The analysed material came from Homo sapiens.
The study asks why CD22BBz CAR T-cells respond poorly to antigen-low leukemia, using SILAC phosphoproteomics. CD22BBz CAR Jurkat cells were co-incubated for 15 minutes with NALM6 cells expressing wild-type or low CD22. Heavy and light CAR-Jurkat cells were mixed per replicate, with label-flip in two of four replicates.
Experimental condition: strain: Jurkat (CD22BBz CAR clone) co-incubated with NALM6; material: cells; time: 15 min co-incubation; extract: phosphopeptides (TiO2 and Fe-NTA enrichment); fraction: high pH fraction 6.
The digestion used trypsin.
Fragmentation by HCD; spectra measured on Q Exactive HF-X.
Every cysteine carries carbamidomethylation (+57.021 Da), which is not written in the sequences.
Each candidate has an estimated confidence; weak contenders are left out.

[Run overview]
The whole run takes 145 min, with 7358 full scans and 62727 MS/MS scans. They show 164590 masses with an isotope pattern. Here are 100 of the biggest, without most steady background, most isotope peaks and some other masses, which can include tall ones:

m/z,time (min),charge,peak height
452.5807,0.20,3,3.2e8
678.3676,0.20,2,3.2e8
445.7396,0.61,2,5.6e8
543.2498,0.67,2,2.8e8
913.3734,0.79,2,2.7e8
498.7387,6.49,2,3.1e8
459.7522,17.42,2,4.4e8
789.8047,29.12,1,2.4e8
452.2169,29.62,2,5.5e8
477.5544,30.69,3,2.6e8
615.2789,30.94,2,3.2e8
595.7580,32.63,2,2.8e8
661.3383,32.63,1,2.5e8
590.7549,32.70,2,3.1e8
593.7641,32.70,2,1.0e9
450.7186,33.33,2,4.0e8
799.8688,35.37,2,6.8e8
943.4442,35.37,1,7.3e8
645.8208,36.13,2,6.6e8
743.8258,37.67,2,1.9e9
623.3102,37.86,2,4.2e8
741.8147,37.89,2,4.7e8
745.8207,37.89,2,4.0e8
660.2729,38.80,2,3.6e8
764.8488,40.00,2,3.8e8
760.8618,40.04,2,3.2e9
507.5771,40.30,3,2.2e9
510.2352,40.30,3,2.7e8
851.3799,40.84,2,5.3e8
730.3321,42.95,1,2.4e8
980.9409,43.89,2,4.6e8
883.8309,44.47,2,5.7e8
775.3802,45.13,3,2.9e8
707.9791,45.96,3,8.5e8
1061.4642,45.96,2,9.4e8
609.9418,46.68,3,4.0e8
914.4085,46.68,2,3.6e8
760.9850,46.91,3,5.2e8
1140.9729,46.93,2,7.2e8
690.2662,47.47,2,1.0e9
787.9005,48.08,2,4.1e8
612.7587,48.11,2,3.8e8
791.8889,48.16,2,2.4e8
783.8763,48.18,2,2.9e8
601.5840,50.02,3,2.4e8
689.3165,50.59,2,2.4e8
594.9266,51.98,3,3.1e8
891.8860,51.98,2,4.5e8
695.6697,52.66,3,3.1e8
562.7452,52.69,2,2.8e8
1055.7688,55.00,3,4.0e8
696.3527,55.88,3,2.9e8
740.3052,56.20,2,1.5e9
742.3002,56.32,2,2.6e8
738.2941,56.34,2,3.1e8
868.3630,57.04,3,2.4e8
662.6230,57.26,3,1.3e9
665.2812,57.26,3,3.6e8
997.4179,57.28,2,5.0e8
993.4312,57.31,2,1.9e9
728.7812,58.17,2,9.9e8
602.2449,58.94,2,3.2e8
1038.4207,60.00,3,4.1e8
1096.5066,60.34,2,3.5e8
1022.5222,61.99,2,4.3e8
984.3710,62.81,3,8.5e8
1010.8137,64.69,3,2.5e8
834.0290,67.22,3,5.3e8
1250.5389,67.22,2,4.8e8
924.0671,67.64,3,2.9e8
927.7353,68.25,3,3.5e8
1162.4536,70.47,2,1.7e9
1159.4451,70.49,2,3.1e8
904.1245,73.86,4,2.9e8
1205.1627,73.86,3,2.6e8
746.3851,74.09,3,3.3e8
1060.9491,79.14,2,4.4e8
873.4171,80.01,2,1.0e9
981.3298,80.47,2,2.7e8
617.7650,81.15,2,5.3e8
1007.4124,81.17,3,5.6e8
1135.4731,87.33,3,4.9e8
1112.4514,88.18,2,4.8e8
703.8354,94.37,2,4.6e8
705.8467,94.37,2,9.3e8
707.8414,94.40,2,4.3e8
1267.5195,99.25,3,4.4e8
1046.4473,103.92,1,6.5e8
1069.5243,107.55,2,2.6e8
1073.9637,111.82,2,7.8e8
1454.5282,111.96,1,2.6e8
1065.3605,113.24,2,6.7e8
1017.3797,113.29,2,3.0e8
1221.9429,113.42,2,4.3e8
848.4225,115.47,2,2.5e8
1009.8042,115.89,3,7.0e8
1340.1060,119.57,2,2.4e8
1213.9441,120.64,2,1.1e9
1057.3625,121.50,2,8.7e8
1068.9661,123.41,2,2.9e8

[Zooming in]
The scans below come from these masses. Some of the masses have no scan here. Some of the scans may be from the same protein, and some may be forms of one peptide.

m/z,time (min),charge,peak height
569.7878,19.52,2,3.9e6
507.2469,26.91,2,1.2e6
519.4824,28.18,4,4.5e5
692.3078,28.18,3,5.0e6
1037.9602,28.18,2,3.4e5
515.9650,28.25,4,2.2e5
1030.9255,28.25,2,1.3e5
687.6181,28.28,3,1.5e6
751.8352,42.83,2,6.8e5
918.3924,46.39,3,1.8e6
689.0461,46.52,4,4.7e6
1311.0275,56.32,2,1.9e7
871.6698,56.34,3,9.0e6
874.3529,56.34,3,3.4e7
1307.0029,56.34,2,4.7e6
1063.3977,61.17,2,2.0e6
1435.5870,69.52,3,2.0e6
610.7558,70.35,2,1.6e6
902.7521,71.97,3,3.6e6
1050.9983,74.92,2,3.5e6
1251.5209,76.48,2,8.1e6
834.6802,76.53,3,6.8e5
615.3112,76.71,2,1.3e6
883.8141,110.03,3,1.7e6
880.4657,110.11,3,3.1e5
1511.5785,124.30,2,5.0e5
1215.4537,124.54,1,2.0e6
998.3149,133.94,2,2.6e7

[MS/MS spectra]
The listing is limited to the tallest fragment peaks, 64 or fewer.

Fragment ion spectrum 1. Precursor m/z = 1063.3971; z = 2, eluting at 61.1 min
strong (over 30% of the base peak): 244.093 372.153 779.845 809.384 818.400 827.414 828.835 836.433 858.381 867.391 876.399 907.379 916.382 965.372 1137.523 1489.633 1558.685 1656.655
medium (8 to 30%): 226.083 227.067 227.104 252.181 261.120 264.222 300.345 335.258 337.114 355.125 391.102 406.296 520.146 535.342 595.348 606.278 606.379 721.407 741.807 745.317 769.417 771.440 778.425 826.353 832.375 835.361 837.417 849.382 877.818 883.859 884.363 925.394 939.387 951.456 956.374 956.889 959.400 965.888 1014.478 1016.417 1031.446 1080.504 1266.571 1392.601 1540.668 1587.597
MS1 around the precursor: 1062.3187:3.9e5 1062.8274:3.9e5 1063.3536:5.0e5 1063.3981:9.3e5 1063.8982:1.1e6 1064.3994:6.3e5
Peak identities:
264.22: y(2) +LK(+4.03)
335.26: y(3) +A
406.30: y(4) +A
535.34: y(5) +E
606.38: y(6) +A
721.41: y(7) +D
836.43: y(8) +D
951.46: y(9) +D
1080.50: y(10) +E
1137.52: y(11) +G
1266.57: y(12) +E
877.82: y(16)^2
244.09: b(2) +DQ
372.15: b(3) +Q
1392.60: y(14)-98
1656.66: y(16)-98
828.84: y(16)-98^2
956.89: y(18)-98^2
226.08: b(2)-18
227.07: b(2)-17
355.13: b(3)-17
Best hit: DQQPS(+79.97)GS(+79.97)EGEDDDAEAALK(+4.03) (confident)
Source protein: THUMP domain-containing protein 1 (THUMPD1, Q9NXG2)

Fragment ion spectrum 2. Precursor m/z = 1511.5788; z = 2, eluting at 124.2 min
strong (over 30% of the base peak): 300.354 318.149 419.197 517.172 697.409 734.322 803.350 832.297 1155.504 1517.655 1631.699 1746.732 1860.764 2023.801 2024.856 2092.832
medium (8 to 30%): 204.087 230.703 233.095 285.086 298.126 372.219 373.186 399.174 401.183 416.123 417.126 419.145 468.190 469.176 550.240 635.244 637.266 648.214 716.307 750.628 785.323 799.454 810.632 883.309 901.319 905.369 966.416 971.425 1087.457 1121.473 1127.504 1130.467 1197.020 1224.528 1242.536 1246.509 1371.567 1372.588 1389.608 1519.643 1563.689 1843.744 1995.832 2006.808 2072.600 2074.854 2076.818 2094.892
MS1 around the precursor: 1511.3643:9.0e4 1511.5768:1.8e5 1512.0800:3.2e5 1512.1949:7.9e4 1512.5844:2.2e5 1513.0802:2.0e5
Peak identities:
285.09: y(2) +S(+79.97)V
416.12: y(3) +M
517.17: y(4) +T
648.21: y(5) +M
832.30: y(7) +PS
417.13: b(4)
905.37: b(9)
1155.50: b(11) +LH
1242.54: b(12) +S
1389.61: b(13) +F
1517.66: b(14) +Q
1631.70: b(15) +N
1746.73: b(16) +D
1860.76: b(17) +N
318.15: y(3)-98
419.20: y(4)-98
550.24: y(5)-98
637.27: y(6)-98
734.32: y(7)-98
901.32: y(8)-98
1224.53: b(12)-18
1372.59: b(13)-17
1843.74: b(17)-17
2006.81: b(18)-17
2092.83: b(19)-98
1127.50: a(11)
233.10: MT internal
Best hit: DDGELGGNFLHSFQNDNYS(+79.97)PSMTMS(+79.97)V (probable)
Source protein: Single-stranded DNA-binding protein 3 (SSBP3, Q9BWW4)

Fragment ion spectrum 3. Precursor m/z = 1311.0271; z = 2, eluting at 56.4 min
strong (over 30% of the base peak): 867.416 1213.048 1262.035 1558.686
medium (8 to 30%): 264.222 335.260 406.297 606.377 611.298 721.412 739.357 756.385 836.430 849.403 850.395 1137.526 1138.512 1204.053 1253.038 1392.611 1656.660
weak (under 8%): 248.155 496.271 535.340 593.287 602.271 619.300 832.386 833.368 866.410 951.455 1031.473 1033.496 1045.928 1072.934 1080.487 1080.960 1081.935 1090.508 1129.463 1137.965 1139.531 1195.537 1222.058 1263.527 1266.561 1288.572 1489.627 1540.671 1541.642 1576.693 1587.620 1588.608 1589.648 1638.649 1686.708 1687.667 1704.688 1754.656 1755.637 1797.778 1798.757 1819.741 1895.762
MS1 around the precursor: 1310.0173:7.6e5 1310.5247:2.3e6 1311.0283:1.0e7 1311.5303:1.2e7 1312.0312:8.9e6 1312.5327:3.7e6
Compared with scan 1, the neutral mass is about 495.26 Da heavier. The peaks in common include that scan's y(3), y(4), y(5), y(6), y(8), y(9), y(11) and y(12). Shifted by that mass: scan 1's b(2) to 739.36 (b(6) here), b(3) to 867.42 (b(7) here).
Peak identities:
264.22: y(2) +LK(+4.03)
335.26: y(3) +A
406.30: y(4) +A
535.34: y(5) +E
606.38: y(6) +A
836.43: y(8) +DD
951.46: y(9) +D
1137.53: y(11) +GE
1266.56: y(12) +E
1129.46: y(20)^2
496.27: b(4)
611.30: b(5) +D
739.36: b(6) +Q
867.42: b(7) +Q
1392.61: y(14)-98
1656.66: y(16)-98
593.29: b(5)-18
849.40: b(7)-18
850.40: b(7)-17
1033.50: b(9)-98
1090.51: b(10)-98
1262.04: p-98^2
248.16: DK(+4.03) internal
Best hit: FTDK(+4.03)DQQPS(+79.97)GS(+79.97)EGEDDDAEAALK(+4.03) (confident)
Source protein: THUMP domain-containing protein 1 (THUMPD1, Q9NXG2)

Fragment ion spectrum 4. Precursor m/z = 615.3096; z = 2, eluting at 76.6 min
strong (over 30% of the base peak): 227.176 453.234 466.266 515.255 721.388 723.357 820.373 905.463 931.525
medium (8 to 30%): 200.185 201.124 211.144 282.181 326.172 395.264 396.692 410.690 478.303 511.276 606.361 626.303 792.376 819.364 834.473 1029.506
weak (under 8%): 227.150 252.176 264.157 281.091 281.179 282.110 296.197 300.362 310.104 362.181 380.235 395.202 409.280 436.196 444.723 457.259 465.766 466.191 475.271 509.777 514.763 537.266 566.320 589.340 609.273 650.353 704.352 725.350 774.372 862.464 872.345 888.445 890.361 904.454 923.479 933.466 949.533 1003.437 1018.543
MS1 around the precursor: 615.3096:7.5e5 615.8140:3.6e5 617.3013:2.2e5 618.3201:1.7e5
Peak identities:
252.18: y(2) +AR(+6.02)
380.24: y(3) +Q
511.28: y(4) +M
626.30: y(5) +D
723.36: y(6) +P
362.18: y(6)^2
890.36: y(7) +S(+79.97)
1003.44: y(8) +L
227.18: b(2) +LI
609.27: y(5)-17
792.38: y(7)-98
872.35: y(7)-18
396.69: y(7)-98^2
905.46: y(8)-98
453.23: y(8)-98^2
1018.54: y(9)-98
509.78: y(9)-98^2
409.28: b(4)-98
566.32: p-98^2
281.09: LS(+79.97) internal
Best hit: LILS(+79.97)PDMQAR(+6.02) (confident)
Source protein: Helicase SRCAP (SRCAP, Q6ZRS2)

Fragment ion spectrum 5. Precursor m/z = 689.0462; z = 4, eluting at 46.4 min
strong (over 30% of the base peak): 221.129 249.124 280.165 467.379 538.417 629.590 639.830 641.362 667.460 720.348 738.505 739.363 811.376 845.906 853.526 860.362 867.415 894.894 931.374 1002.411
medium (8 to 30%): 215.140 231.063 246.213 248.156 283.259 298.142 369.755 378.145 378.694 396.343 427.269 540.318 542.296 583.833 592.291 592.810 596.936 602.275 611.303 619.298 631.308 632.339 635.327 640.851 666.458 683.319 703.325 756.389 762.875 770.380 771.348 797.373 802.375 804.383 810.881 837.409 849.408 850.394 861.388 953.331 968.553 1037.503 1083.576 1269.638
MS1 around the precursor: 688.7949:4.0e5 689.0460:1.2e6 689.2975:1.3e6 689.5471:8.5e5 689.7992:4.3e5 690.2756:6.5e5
Relative to scan 3, the neutral mass is about 132.12 Da heavier. Shared peaks include scan 3's b(5), b(6) and b(7). Moved by the same mass: that scan's y(2) to 396.34 (y(3) here), y(3) to 467.38 (y(4) here), y(4) to 538.42 (y(5) here), y(5) to 667.46 (y(6) here), y(6) to 738.51 (y(7) here).
Peak identities:
283.26: y(2) +K(+4.03)K(+4.03)
396.34: y(3) +L
467.38: y(4) +A
538.42: y(5) +A
667.46: y(6) +E
738.51: y(7) +A
369.76: y(7)^2
853.53: y(8) +D
427.27: y(8)^2
968.55: y(9) +D
1083.58: y(10) +D
542.30: y(10)^2
1269.64: y(12) +GE
635.33: y(12)^2
629.59: y(17)^3
249.12: b(2) +FT
611.30: b(5) +DK(+4.03)D
739.36: b(6) +Q
867.42: b(7) +Q
762.88: y(15)-98^2
894.89: y(17)-98^2
849.41: b(7)-18
850.39: b(7)-17
221.13: a(2)
231.06: DD internal
246.21: LK(+4.03) internal
248.16: DK(+4.03) internal
Best hit: FTDK(+4.03)DQQPS(+79.97)GS(+79.97)EGEDDDAEAALK(+4.03)K(+4.03) (confident)
Source protein: THUMP domain-containing protein 1 (THUMPD1, Q9NXG2)

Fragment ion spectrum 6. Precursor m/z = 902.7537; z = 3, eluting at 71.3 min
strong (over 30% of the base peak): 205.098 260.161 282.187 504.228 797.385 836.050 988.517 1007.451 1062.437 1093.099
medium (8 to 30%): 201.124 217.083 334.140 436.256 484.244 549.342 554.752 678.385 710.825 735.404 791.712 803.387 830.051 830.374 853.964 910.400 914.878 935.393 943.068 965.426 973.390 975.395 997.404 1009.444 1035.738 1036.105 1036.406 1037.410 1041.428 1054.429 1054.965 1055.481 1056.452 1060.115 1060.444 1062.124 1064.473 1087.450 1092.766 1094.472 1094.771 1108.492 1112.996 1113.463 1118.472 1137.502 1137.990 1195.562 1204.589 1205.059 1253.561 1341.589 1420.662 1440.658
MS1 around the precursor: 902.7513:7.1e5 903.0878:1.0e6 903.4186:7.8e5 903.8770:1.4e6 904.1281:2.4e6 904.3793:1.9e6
Peak identities:
282.19: y(2) +TR(+6.02)
484.24: y(4) +SD
910.40: y(8)
1007.45: y(9) +P
504.23: y(9)^2
1108.49: y(10) +T
554.75: y(10)^2
710.83: y(13)^2 +PSQ
914.88: y(17)^2
1253.56: y(23)^2
836.05: y(23)^3
201.12: b(2) +SL
1204.59: y(23)-98^2
436.26: LPPQ internal
549.34: PPQLL internal
678.39: PPQLLE internal
Best hit: SLPPQLLEGPSS(+79.97)PSQTPSSHDSDTR(+6.02) (likely); SLPPQLLEGPS(+79.97)SPSQTPSSHDSDTR(+6.02) (unlikely)
Source protein: Helicase SRCAP (SRCAP, Q6ZRS2)

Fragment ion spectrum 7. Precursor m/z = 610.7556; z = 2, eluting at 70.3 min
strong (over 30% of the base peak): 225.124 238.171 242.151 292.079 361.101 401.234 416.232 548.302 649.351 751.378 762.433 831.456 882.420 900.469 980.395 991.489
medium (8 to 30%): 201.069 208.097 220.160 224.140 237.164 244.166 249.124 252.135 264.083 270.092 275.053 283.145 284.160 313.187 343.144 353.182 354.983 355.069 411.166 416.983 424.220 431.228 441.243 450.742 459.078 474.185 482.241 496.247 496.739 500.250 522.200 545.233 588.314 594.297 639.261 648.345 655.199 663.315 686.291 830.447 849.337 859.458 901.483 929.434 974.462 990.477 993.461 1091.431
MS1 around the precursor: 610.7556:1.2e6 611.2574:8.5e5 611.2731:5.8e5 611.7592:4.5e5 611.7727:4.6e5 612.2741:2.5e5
Peak identities:
238.17: y(2) +SK(+4.03)
401.23: y(3) +Y
548.30: y(4) +F
649.35: y(5) +T
762.43: y(6) +L
929.43: y(7) +S(+79.97)
545.23: y(8)^2 +C
292.08: b(2) +MC
459.08: b(3) +S(+79.97)
220.16: y(2)-18
831.46: y(7)-98
416.23: y(7)-98^2
991.49: y(8)-98
496.25: y(8)-98^2
361.10: b(3)-98
474.19: b(4)-98
655.20: b(5)-18
264.08: a(2)
249.12: TF internal
Best hit: MCS(+79.97)LTFYSK(+4.03) (confident)
Source protein: Zinc finger protein 384 (ZNF384, Q8TF68)

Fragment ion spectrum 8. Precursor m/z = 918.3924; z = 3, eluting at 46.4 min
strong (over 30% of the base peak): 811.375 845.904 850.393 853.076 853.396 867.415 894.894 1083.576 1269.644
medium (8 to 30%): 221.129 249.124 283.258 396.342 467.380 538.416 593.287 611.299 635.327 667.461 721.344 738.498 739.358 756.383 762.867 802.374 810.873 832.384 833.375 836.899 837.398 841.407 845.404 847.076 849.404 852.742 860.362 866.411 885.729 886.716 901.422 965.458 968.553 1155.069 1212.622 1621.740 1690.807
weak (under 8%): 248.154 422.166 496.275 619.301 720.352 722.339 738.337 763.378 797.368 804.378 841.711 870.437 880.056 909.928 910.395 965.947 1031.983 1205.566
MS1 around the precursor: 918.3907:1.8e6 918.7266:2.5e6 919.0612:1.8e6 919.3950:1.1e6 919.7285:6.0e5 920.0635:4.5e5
The same neutral mass as scan 5, in a different charge state and at about the same time. The peaks in common include that scan's y(4), y(5), y(6), y(7), y(9), y(10), y(12) and y(12)^2.
Peak identities:
283.26: y(2) +K(+4.03)K(+4.03)
396.34: y(3) +L
467.38: y(4) +A
538.42: y(5) +A
667.46: y(6) +E
738.50: y(7) +A
968.55: y(9) +DD
1083.58: y(10) +D
1212.62: y(11) +E
1269.64: y(12) +G
635.33: y(12)^2
249.12: b(2) +FT
496.28: b(4) +DK(+4.03)
611.30: b(5) +D
739.36: b(6) +Q
867.42: b(7) +Q
762.87: y(15)-98^2
894.89: y(17)-98^2
593.29: b(5)-18
721.34: b(6)-18
849.40: b(7)-18
850.39: b(7)-17
221.13: a(2)
885.73: p-98^3
248.15: DK(+4.03) internal
Best hit: FTDK(+4.03)DQQPS(+79.97)GS(+79.97)EGEDDDAEAALK(+4.03)K(+4.03) (confident)
Source protein: THUMP domain-containing protein 1 (THUMPD1, Q9NXG2)

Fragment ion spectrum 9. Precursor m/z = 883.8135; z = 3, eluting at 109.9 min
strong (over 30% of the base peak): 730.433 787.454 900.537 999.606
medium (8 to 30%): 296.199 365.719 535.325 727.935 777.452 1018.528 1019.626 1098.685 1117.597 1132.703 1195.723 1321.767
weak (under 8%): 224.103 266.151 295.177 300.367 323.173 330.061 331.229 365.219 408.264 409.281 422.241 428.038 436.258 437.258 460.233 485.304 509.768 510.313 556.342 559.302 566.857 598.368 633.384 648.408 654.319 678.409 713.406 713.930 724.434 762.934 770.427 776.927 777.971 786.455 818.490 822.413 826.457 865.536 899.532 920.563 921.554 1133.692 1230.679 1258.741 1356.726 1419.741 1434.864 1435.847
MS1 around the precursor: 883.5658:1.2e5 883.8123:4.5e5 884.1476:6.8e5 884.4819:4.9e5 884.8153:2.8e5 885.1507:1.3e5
Peak identities:
437.26: y(4)
633.38: y(6) +PV
730.43: y(7) +P
365.72: y(7)^2
787.45: y(8) +G
900.54: y(9) +L
999.61: y(10) +V
1195.72: y(12) +PV
598.37: y(12)^2
1419.74: y(14) +GS(+79.97)
654.32: b(6)
822.41: b(8) +PA
460.23: b(9)^2 +P
1018.53: b(10) +V
509.77: b(10)^2
1117.60: b(11) +V
559.30: b(11)^2
1230.68: b(12) +L
713.41: y(7)-17
770.43: y(8)-17
1321.77: y(14)-98
1434.86: y(15)-98
485.30: b(5)-98
556.34: b(6)-98
724.43: b(8)-98
1019.63: b(11)-98
510.31: b(11)-98^2
1132.70: b(12)-98
566.86: b(12)-98^2
1356.73: b(14)-98
776.93: b(16)-98^2
826.46: b(17)-98^2
266.15: PAP internal
296.20: PVV internal
331.23: PTK(+4.03) internal
365.22: PAPV internal
409.28: PVVL internal
Best hit: AT(+79.97)PTK(+4.03)APAPVVLGS(+79.97)PVVLGPPVGQAR(+6.02) (likely); ATPT(+79.97)K(+4.03)APAPVVLGS(+79.97)PVVLGPPVGQAR(+6.02) (unlikely)
Source protein: Zinc finger protein 574 (ZNF574, Q6ZN55)

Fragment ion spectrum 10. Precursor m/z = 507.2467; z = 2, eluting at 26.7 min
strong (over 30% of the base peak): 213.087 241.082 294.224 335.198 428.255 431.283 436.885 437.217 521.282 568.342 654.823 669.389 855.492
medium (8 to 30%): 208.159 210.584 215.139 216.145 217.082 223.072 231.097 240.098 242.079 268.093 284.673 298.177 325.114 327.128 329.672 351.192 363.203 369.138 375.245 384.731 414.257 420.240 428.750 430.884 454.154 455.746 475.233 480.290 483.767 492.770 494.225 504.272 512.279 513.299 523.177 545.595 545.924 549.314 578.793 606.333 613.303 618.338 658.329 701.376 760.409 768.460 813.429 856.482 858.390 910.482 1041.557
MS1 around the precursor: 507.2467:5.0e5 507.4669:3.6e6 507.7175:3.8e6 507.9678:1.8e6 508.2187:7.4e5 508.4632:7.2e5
Peak identities:
208.16: y(2) +GK(+4.03)
420.24: y(4) +PD
521.28: y(5) +T
618.34: y(6) +P
215.14: b(2) +TL
701.38: y(7)-98
351.19: y(7)-98^2
298.18: b(3)-98
Best hit: TLT(+79.97)PTPDGK(+4.03) (probable)
Source protein: Rho guanine nucleotide exchange factor 1 (ARHGEF1, Q92888)

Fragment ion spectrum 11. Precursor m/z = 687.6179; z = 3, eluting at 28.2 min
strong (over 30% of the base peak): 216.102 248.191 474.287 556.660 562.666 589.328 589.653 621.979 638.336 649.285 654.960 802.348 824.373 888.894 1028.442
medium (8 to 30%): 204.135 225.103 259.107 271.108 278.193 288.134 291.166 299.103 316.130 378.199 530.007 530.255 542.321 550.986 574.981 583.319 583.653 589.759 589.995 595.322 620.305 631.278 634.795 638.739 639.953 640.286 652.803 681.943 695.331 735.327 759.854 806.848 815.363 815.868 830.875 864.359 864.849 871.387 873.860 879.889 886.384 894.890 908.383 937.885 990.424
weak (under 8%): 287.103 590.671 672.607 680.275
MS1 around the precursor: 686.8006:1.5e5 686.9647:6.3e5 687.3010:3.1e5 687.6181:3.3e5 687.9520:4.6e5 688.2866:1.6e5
Peak identities:
204.14: y(2) +GK
291.17: y(3) +S
378.20: y(4) +S
620.31: y(6) +NQ
735.33: y(7) +D
680.28: y(11)^2
937.89: y(15)^2
316.13: b(2) +WE
990.42: y(9)-98
631.28: y(11)-98^2
695.33: y(12)-98^2
759.85: y(13)-98^2
824.37: y(14)-98^2
864.36: y(14)-18^2
864.85: y(14)-17^2
888.89: y(15)-98^2
288.13: a(2)
654.96: p-98^3
681.94: p-17^3
Best hit: WEEEKDRWS(+79.97)DNQSSGK (confident)
Source protein: Ribonuclease 3 (DROSHA, Q9NRR4)

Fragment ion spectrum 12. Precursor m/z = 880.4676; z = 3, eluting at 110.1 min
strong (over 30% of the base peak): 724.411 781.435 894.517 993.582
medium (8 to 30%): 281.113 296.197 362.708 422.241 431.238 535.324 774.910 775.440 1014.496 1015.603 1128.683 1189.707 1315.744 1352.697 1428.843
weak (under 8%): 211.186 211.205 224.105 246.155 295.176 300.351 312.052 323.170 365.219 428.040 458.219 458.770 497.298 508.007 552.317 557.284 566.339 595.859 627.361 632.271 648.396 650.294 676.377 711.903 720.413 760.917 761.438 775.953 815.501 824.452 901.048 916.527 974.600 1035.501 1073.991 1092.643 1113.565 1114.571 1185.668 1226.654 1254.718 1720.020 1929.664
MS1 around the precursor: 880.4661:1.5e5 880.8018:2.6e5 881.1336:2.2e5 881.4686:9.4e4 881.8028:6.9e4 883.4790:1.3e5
Peak identities:
246.16: y(2) +AR
431.24: y(4) +GQ
627.36: y(6) +PV
724.41: y(7) +P
362.71: y(7)^2
781.44: y(8) +G
894.52: y(9) +L
993.58: y(10) +V
497.30: y(10)^2
1092.64: y(11) +V
1189.71: y(12) +P
650.29: b(6)
458.22: b(9)^2 +PAP
1014.50: b(10) +V
1113.57: b(11) +V
557.28: b(11)^2
1226.65: b(12) +L
1315.74: y(14)-98
1428.84: y(15)-98
1185.67: y(24)-17^2
552.32: b(6)-98
632.27: b(6)-18
720.41: b(8)-98
916.53: b(10)-98
458.77: b(10)-98^2
1015.60: b(11)-98
1128.68: b(12)-98
1352.70: b(14)-98
774.91: b(16)-98^2
824.45: b(17)-98^2
296.20: PVV internal
365.22: PAPV internal
1114.57: b(11)+i
Best hit: AT(+79.97)PTKAPAPVVLGS(+79.97)PVVLGPPVGQAR (likely); ATPT(+79.97)KAPAPVVLGS(+79.97)PVVLGPPVGQAR (unlikely)
Source protein: Zinc finger protein 574 (ZNF574, Q6ZN55)

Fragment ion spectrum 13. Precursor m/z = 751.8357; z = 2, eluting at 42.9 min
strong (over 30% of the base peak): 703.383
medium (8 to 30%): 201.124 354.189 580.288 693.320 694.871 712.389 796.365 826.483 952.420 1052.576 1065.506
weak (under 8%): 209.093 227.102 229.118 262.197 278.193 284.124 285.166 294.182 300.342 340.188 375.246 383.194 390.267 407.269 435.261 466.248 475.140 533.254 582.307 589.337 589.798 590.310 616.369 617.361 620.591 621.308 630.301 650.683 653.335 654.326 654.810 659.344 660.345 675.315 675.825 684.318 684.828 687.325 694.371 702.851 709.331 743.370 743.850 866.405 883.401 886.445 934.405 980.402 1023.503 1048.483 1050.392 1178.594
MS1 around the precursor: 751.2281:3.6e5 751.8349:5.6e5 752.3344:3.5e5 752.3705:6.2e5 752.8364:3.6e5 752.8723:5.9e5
Peak identities:
466.25: y(5)
580.29: y(6) +N
709.33: y(7) +E
796.37: y(8) +S
883.40: y(9) +S
1050.39: y(10) +S(+79.97)
687.33: y(13)^2 +PLL
227.10: b(2) +EP
340.19: b(3) +L
952.42: y(10)-98
1065.51: y(11)-98
533.25: y(11)-98^2
1178.59: y(12)-98
589.80: y(12)-98^2
209.09: b(2)-18
435.26: b(4)-18
702.85: p-98^2
Best hit: EPLLS(+79.97)SSENGNGGR(+6.02) (confident)
Source protein: Rho guanine nucleotide exchange factor 1 (ARHGEF1, Q92888)

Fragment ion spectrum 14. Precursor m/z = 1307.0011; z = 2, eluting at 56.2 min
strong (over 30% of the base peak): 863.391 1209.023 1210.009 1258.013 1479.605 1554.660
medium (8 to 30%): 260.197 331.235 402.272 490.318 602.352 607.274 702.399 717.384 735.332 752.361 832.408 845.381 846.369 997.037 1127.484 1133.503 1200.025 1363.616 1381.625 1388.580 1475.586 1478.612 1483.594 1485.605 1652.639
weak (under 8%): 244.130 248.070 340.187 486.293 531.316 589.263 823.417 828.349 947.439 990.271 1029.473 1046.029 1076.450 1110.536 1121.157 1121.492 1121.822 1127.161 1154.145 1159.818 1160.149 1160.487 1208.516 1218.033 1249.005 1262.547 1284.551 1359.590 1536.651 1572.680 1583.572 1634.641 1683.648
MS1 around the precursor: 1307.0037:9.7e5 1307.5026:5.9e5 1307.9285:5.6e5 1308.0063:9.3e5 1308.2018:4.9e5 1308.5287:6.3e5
Peak identities:
260.20: y(2) +LK
331.24: y(3) +A
402.27: y(4) +A
531.32: y(5) +E
602.35: y(6) +A
717.38: y(7) +D
832.41: y(8) +D
947.44: y(9) +D
1133.50: y(11) +GE
1262.55: y(12) +E
607.27: b(5)
735.33: b(6) +Q
863.39: b(7) +Q
1388.58: y(14)-98
1652.64: y(16)-98
1076.45: y(20)-98^2
589.26: b(5)-18
845.38: b(7)-18
846.37: b(7)-17
1029.47: b(9)-98
1258.01: p-98^2
Best hit: FTDKDQQPS(+79.97)GS(+79.97)EGEDDDAEAALK (confident)
Source protein: THUMP domain-containing protein 1 (THUMPD1, Q9NXG2)

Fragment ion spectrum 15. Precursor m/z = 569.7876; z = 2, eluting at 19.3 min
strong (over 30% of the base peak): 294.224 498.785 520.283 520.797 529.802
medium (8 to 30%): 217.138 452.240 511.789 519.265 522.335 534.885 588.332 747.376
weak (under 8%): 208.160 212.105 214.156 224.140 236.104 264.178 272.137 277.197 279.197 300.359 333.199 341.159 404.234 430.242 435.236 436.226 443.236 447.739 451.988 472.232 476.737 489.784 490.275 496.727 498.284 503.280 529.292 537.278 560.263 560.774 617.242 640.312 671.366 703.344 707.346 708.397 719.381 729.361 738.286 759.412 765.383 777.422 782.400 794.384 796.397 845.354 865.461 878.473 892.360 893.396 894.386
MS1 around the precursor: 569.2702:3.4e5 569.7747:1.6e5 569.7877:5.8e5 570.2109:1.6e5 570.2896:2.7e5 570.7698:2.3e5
Peak identities:
294.22: y(2) +IR(+6.02)
522.34: y(4) +VE
708.40: y(6) +AD
264.18: b(2) +R(+6.02)T
617.24: b(5) +S(+79.97)AD
845.35: b(7) +VE
277.20: y(2)-17
777.42: y(7)-98
878.47: y(8)-98
333.20: b(3)-98
404.23: b(4)-98
519.27: b(5)-98
747.38: b(7)-98
520.80: p-98^2
Best hit: R(+6.02)TS(+79.97)ADVEIR(+6.02) (confident)
Source protein: Helicase SRCAP (SRCAP, Q6ZRS2)

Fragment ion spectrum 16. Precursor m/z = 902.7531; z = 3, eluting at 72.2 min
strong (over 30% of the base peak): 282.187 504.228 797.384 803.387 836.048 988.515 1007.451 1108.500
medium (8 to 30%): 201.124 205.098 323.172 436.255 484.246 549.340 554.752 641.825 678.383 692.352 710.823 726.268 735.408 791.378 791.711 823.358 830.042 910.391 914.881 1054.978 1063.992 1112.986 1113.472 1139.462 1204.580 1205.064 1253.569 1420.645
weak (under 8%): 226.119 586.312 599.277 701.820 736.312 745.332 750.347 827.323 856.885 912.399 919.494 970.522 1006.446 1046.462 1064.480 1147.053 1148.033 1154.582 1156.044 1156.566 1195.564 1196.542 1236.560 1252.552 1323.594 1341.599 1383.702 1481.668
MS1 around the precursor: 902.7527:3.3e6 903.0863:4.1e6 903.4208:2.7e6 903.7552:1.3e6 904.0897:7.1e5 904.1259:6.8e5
Peak identities:
282.19: y(2) +TR(+6.02)
484.25: y(4) +SD
599.28: y(5) +D
823.36: y(7) +SH
910.39: y(8) +S
1007.45: y(9) +P
504.23: y(9)^2
1108.50: y(10) +T
554.75: y(10)^2
1236.56: y(11) +Q
1323.59: y(12) +S
1420.65: y(13) +P
710.82: y(13)^2
914.88: y(17)^2
1253.57: y(23)^2
836.05: y(23)^3
201.12: b(2) +SL
701.82: y(13)-18^2
745.33: y(14)-98^2
1156.04: y(22)-98^2
1196.54: y(22)-17^2
1204.58: y(23)-98^2
226.12: PQ internal
323.17: PPQ internal
436.26: LPPQ internal
549.34: PPQLL internal
678.38: PPQLLE internal
Best hit: SLPPQLLEGPSS(+79.97)PSQTPSSHDSDTR(+6.02) (probable); SLPPQLLEGPS(+79.97)SPSQTPSSHDSDTR(+6.02) (unlikely)
Source protein: Helicase SRCAP (SRCAP, Q6ZRS2)

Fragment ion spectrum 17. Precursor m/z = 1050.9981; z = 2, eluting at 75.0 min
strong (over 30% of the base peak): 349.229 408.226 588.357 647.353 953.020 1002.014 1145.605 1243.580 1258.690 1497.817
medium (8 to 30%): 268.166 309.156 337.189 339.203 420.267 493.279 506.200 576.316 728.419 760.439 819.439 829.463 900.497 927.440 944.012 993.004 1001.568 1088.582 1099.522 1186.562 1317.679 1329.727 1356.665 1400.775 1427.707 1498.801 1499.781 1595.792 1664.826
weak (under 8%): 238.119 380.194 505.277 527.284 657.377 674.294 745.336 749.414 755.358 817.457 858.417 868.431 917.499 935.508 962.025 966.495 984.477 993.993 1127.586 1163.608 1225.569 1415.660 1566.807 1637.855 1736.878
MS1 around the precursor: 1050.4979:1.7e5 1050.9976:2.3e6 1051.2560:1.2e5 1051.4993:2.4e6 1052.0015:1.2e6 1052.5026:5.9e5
Peak identities:
349.23: y(3) +PAR(+6.02)
420.27: y(4) +A
588.36: y(6) +PA
755.36: y(7) +S(+79.97)
927.44: y(9) +TA
1099.52: y(11) +TA
1186.56: y(12) +S
1243.58: y(13) +G
1356.67: y(14) +L
1427.71: y(15) +A
1595.79: y(17) +PA
268.17: b(3) +APV
339.20: b(4) +A
506.20: b(5) +S(+79.97)
674.29: b(7) +PA
745.34: b(8) +A
858.42: b(9) +L
657.38: y(7)-98
728.42: y(8)-98
829.46: y(9)-98
900.50: y(10)-98
1088.58: y(12)-98
1145.61: y(13)-98
1225.57: y(13)-18
1258.69: y(14)-98
1329.73: y(15)-98
1400.78: y(16)-98
1497.82: y(17)-98
749.41: y(17)-98^2
1664.83: y(18)-98
868.43: y(19)-98^2
966.50: y(21)-98^2
408.23: b(5)-98
505.28: b(6)-98
576.32: b(7)-98
647.35: b(8)-98
760.44: b(9)-98
817.46: b(10)-98
1415.66: b(16)-98
1002.01: p-98^2
337.19: PAAP internal
Best hit: APVAS(+79.97)PAALGSTATAS(+79.97)PAAPAR(+6.02) (confident)
Source protein: Zinc finger protein 574 (ZNF574, Q6ZN55)

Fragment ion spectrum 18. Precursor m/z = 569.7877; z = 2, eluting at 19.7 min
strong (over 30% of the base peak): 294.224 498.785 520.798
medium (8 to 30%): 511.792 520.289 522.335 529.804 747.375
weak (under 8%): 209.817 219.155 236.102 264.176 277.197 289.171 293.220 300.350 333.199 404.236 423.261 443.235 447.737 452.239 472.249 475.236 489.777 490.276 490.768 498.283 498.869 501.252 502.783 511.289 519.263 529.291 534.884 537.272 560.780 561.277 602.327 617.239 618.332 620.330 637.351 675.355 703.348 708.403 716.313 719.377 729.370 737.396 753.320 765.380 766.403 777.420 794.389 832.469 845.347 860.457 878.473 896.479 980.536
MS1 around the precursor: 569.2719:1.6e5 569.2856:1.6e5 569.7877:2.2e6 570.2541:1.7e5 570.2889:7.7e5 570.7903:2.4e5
Same precursor as scan 15 and at about the same time. Shared peaks include scan 15's b(2), b(5), b(7), y(2), y(4) and y(6).
Peak identities:
294.22: y(2) +IR(+6.02)
423.26: y(3) +E
522.34: y(4) +V
637.35: y(5) +D
708.40: y(6) +A
264.18: b(2) +R(+6.02)T
617.24: b(5) +S(+79.97)AD
716.31: b(6) +V
845.35: b(7) +E
277.20: y(2)-17
620.33: y(5)-17
777.42: y(7)-98
878.47: y(8)-98
333.20: b(3)-98
404.24: b(4)-98
519.26: b(5)-98
618.33: b(6)-98
747.38: b(7)-98
860.46: b(8)-98
520.80: p-98^2
560.78: p-18^2
561.28: p-17^2
Best hit: R(+6.02)TS(+79.97)ADVEIR(+6.02) (confident)
Source protein: Helicase SRCAP (SRCAP, Q6ZRS2)

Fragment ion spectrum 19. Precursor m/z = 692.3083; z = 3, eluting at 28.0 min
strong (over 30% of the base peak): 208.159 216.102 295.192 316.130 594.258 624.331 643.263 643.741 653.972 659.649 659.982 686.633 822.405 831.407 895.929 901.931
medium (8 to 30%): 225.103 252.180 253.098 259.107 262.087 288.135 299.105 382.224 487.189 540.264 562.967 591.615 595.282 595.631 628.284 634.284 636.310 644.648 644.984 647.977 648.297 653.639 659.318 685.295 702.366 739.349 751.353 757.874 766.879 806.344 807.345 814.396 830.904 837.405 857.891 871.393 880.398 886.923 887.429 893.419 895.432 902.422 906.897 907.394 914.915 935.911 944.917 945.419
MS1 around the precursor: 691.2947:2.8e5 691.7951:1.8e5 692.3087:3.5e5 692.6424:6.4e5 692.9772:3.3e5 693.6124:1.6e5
Peak identities:
208.16: y(2) +GK(+4.03)
295.19: y(3) +S
382.22: y(4) +S
624.33: y(6) +NQ
739.35: y(7) +D
685.30: y(11)^2
751.35: y(12)^2 +K(+4.03)
880.40: y(14)^2 +EE
944.92: y(15)^2 +E
316.13: b(2) +WE
636.31: y(11)-98^2
702.37: y(12)-98^2
766.88: y(13)-98^2
831.41: y(14)-98^2
871.39: y(14)-18^2
895.93: y(15)-98^2
935.91: y(15)-18^2
288.14: a(2)
659.65: p-98^3
686.63: p-17^3
659.98: p-98^3+i
945.42: y(15)^2+i
Best hit: WEEEK(+4.03)DR(+6.02)WS(+79.97)DNQSSGK(+4.03) (confident)
Source protein: Ribonuclease 3 (DROSHA, Q9NRR4)

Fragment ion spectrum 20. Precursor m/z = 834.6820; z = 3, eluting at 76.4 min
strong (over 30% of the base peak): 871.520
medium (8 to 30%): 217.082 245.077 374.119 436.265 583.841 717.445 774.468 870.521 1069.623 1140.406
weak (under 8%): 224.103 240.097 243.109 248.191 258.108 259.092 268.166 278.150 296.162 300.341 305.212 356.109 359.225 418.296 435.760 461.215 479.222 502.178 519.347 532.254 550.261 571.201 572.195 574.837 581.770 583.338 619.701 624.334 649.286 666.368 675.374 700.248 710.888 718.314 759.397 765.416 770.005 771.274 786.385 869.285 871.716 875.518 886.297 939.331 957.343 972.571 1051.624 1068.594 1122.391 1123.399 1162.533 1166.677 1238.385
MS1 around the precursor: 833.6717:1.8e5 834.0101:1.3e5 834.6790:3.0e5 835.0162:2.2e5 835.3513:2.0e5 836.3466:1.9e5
Peak identities:
248.19: y(2) +PK(+4.03)
305.21: y(3) +G
418.30: y(4) +L
519.35: y(5) +T
717.45: y(7) +PT
359.23: y(7)^2
774.47: y(8) +G
871.52: y(9) +P
436.27: y(9)^2
972.57: y(10) +T
1069.62: y(11) +P
1166.68: y(12) +P
583.84: y(12)^2
245.08: b(2) +DE
374.12: b(3) +E
502.18: b(4) +Q
574.84: y(12)-18^2
675.37: y(15)-98^2
710.89: y(16)-98^2
356.11: b(3)-18
571.20: b(5)-98
700.25: b(6)-98
771.27: b(7)-98
957.34: b(9)-98
1238.39: b(12)-98
217.08: a(2)
240.10: EQ-18 internal
258.11: EQ internal
259.09: EE internal
268.17: LGP internal
278.15: PPT-18 internal
296.16: PPT internal
Best hit: DEEQS(+79.97)EADAGS(+79.97)GPPTPGPTTLGPK(+4.03) (confident)
Source protein: Helicase SRCAP (SRCAP, Q6ZRS2)

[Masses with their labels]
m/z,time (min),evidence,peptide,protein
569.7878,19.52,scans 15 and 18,R(+6.02)TS(+79.97)ADVEIR(+6.02),SRCAP
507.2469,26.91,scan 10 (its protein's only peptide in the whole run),TLT(+79.97)PTPDGK(+4.03),ARHGEF1 (rests on one peptide)
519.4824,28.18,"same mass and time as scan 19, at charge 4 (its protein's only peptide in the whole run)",WEEEK(+4.03)DR(+6.02)WS(+79.97)DNQSSGK(+4.03),DROSHA (rests on one peptide)
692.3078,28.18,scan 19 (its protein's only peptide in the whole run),WEEEK(+4.03)DR(+6.02)WS(+79.97)DNQSSGK(+4.03),DROSHA (rests on one peptide)
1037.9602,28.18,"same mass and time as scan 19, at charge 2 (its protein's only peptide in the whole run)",WEEEK(+4.03)DR(+6.02)WS(+79.97)DNQSSGK(+4.03),DROSHA (rests on one peptide)
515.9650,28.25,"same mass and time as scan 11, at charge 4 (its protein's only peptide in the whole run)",WEEEKDRWS(+79.97)DNQSSGK,DROSHA (rests on one peptide)
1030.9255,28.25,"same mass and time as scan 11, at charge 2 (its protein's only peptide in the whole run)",WEEEKDRWS(+79.97)DNQSSGK,DROSHA (rests on one peptide)
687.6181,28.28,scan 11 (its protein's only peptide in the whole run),WEEEKDRWS(+79.97)DNQSSGK,DROSHA (rests on one peptide)
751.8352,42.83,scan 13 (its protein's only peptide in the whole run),EPLLS(+79.97)SSENGNGGR(+6.02),ARHGEF1 (rests on one peptide)
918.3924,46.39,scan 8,FTDK(+4.03)DQQPS(+79.97)GS(+79.97)EGEDDDAEAALK(+4.03)K(+4.03),THUMPD1
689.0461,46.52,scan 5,FTDK(+4.03)DQQPS(+79.97)GS(+79.97)EGEDDDAEAALK(+4.03)K(+4.03),THUMPD1
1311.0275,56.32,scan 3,FTDK(+4.03)DQQPS(+79.97)GS(+79.97)EGEDDDAEAALK(+4.03),THUMPD1
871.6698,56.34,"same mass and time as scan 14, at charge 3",FTDKDQQPS(+79.97)GS(+79.97)EGEDDDAEAALK,THUMPD1
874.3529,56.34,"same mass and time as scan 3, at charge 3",FTDK(+4.03)DQQPS(+79.97)GS(+79.97)EGEDDDAEAALK(+4.03),THUMPD1
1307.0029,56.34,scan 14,FTDKDQQPS(+79.97)GS(+79.97)EGEDDDAEAALK,THUMPD1
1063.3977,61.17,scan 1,DQQPS(+79.97)GS(+79.97)EGEDDDAEAALK(+4.03),THUMPD1
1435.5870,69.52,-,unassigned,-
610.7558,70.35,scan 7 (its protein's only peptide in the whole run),MCS(+79.97)LTFYSK(+4.03),ZNF384 (rests on one peptide)
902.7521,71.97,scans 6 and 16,SLPPQLLEGPSS(+79.97)PSQTPSSHDSDTR(+6.02) (site uncertain),SRCAP
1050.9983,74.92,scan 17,APVAS(+79.97)PAALGSTATAS(+79.97)PAAPAR(+6.02),ZNF574
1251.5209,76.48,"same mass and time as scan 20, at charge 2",DEEQS(+79.97)EADAGS(+79.97)GPPTPGPTTLGPK(+4.03),SRCAP
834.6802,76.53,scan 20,DEEQS(+79.97)EADAGS(+79.97)GPPTPGPTTLGPK(+4.03),SRCAP
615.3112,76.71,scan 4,LILS(+79.97)PDMQAR(+6.02),SRCAP
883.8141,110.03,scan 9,AT(+79.97)PTK(+4.03)APAPVVLGS(+79.97)PVVLGPPVGQAR(+6.02) (site uncertain),ZNF574
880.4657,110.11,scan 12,AT(+79.97)PTKAPAPVVLGS(+79.97)PVVLGPPVGQAR (site uncertain),ZNF574
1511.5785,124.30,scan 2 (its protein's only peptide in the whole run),DDGELGGNFLHSFQNDNYS(+79.97)PSMTMS(+79.97)V,SSBP3 (rests on one peptide)
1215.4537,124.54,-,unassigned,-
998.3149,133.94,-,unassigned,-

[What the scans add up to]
- Scans 1, 3, 5, 8 and 14: 3 peptides of THUMP domain-containing protein 1 (THUMPD1, Q9NXG2). These scans cover residues 78-101 of its 353 residues.
- Scans 4, 6, 15, 16, 18 and 20: 4 peptides of Helicase SRCAP (SRCAP, Q6ZRS2). These scans cover residues 338-362, 558-581, 1169-1178 and 2723-2731 of its 3230 residues.
- Scans 9, 12 and 17: 2 peptides of Zinc finger protein 574 (ZNF574, Q6ZN55). These scans cover residues 151-176 and 713-734 of its 896 residues.
- Scans 10 and 13: 2 peptides of Rho guanine nucleotide exchange factor 1 (ARHGEF1, Q92888). These scans cover residues 693-701 and 782-795 of its 912 residues.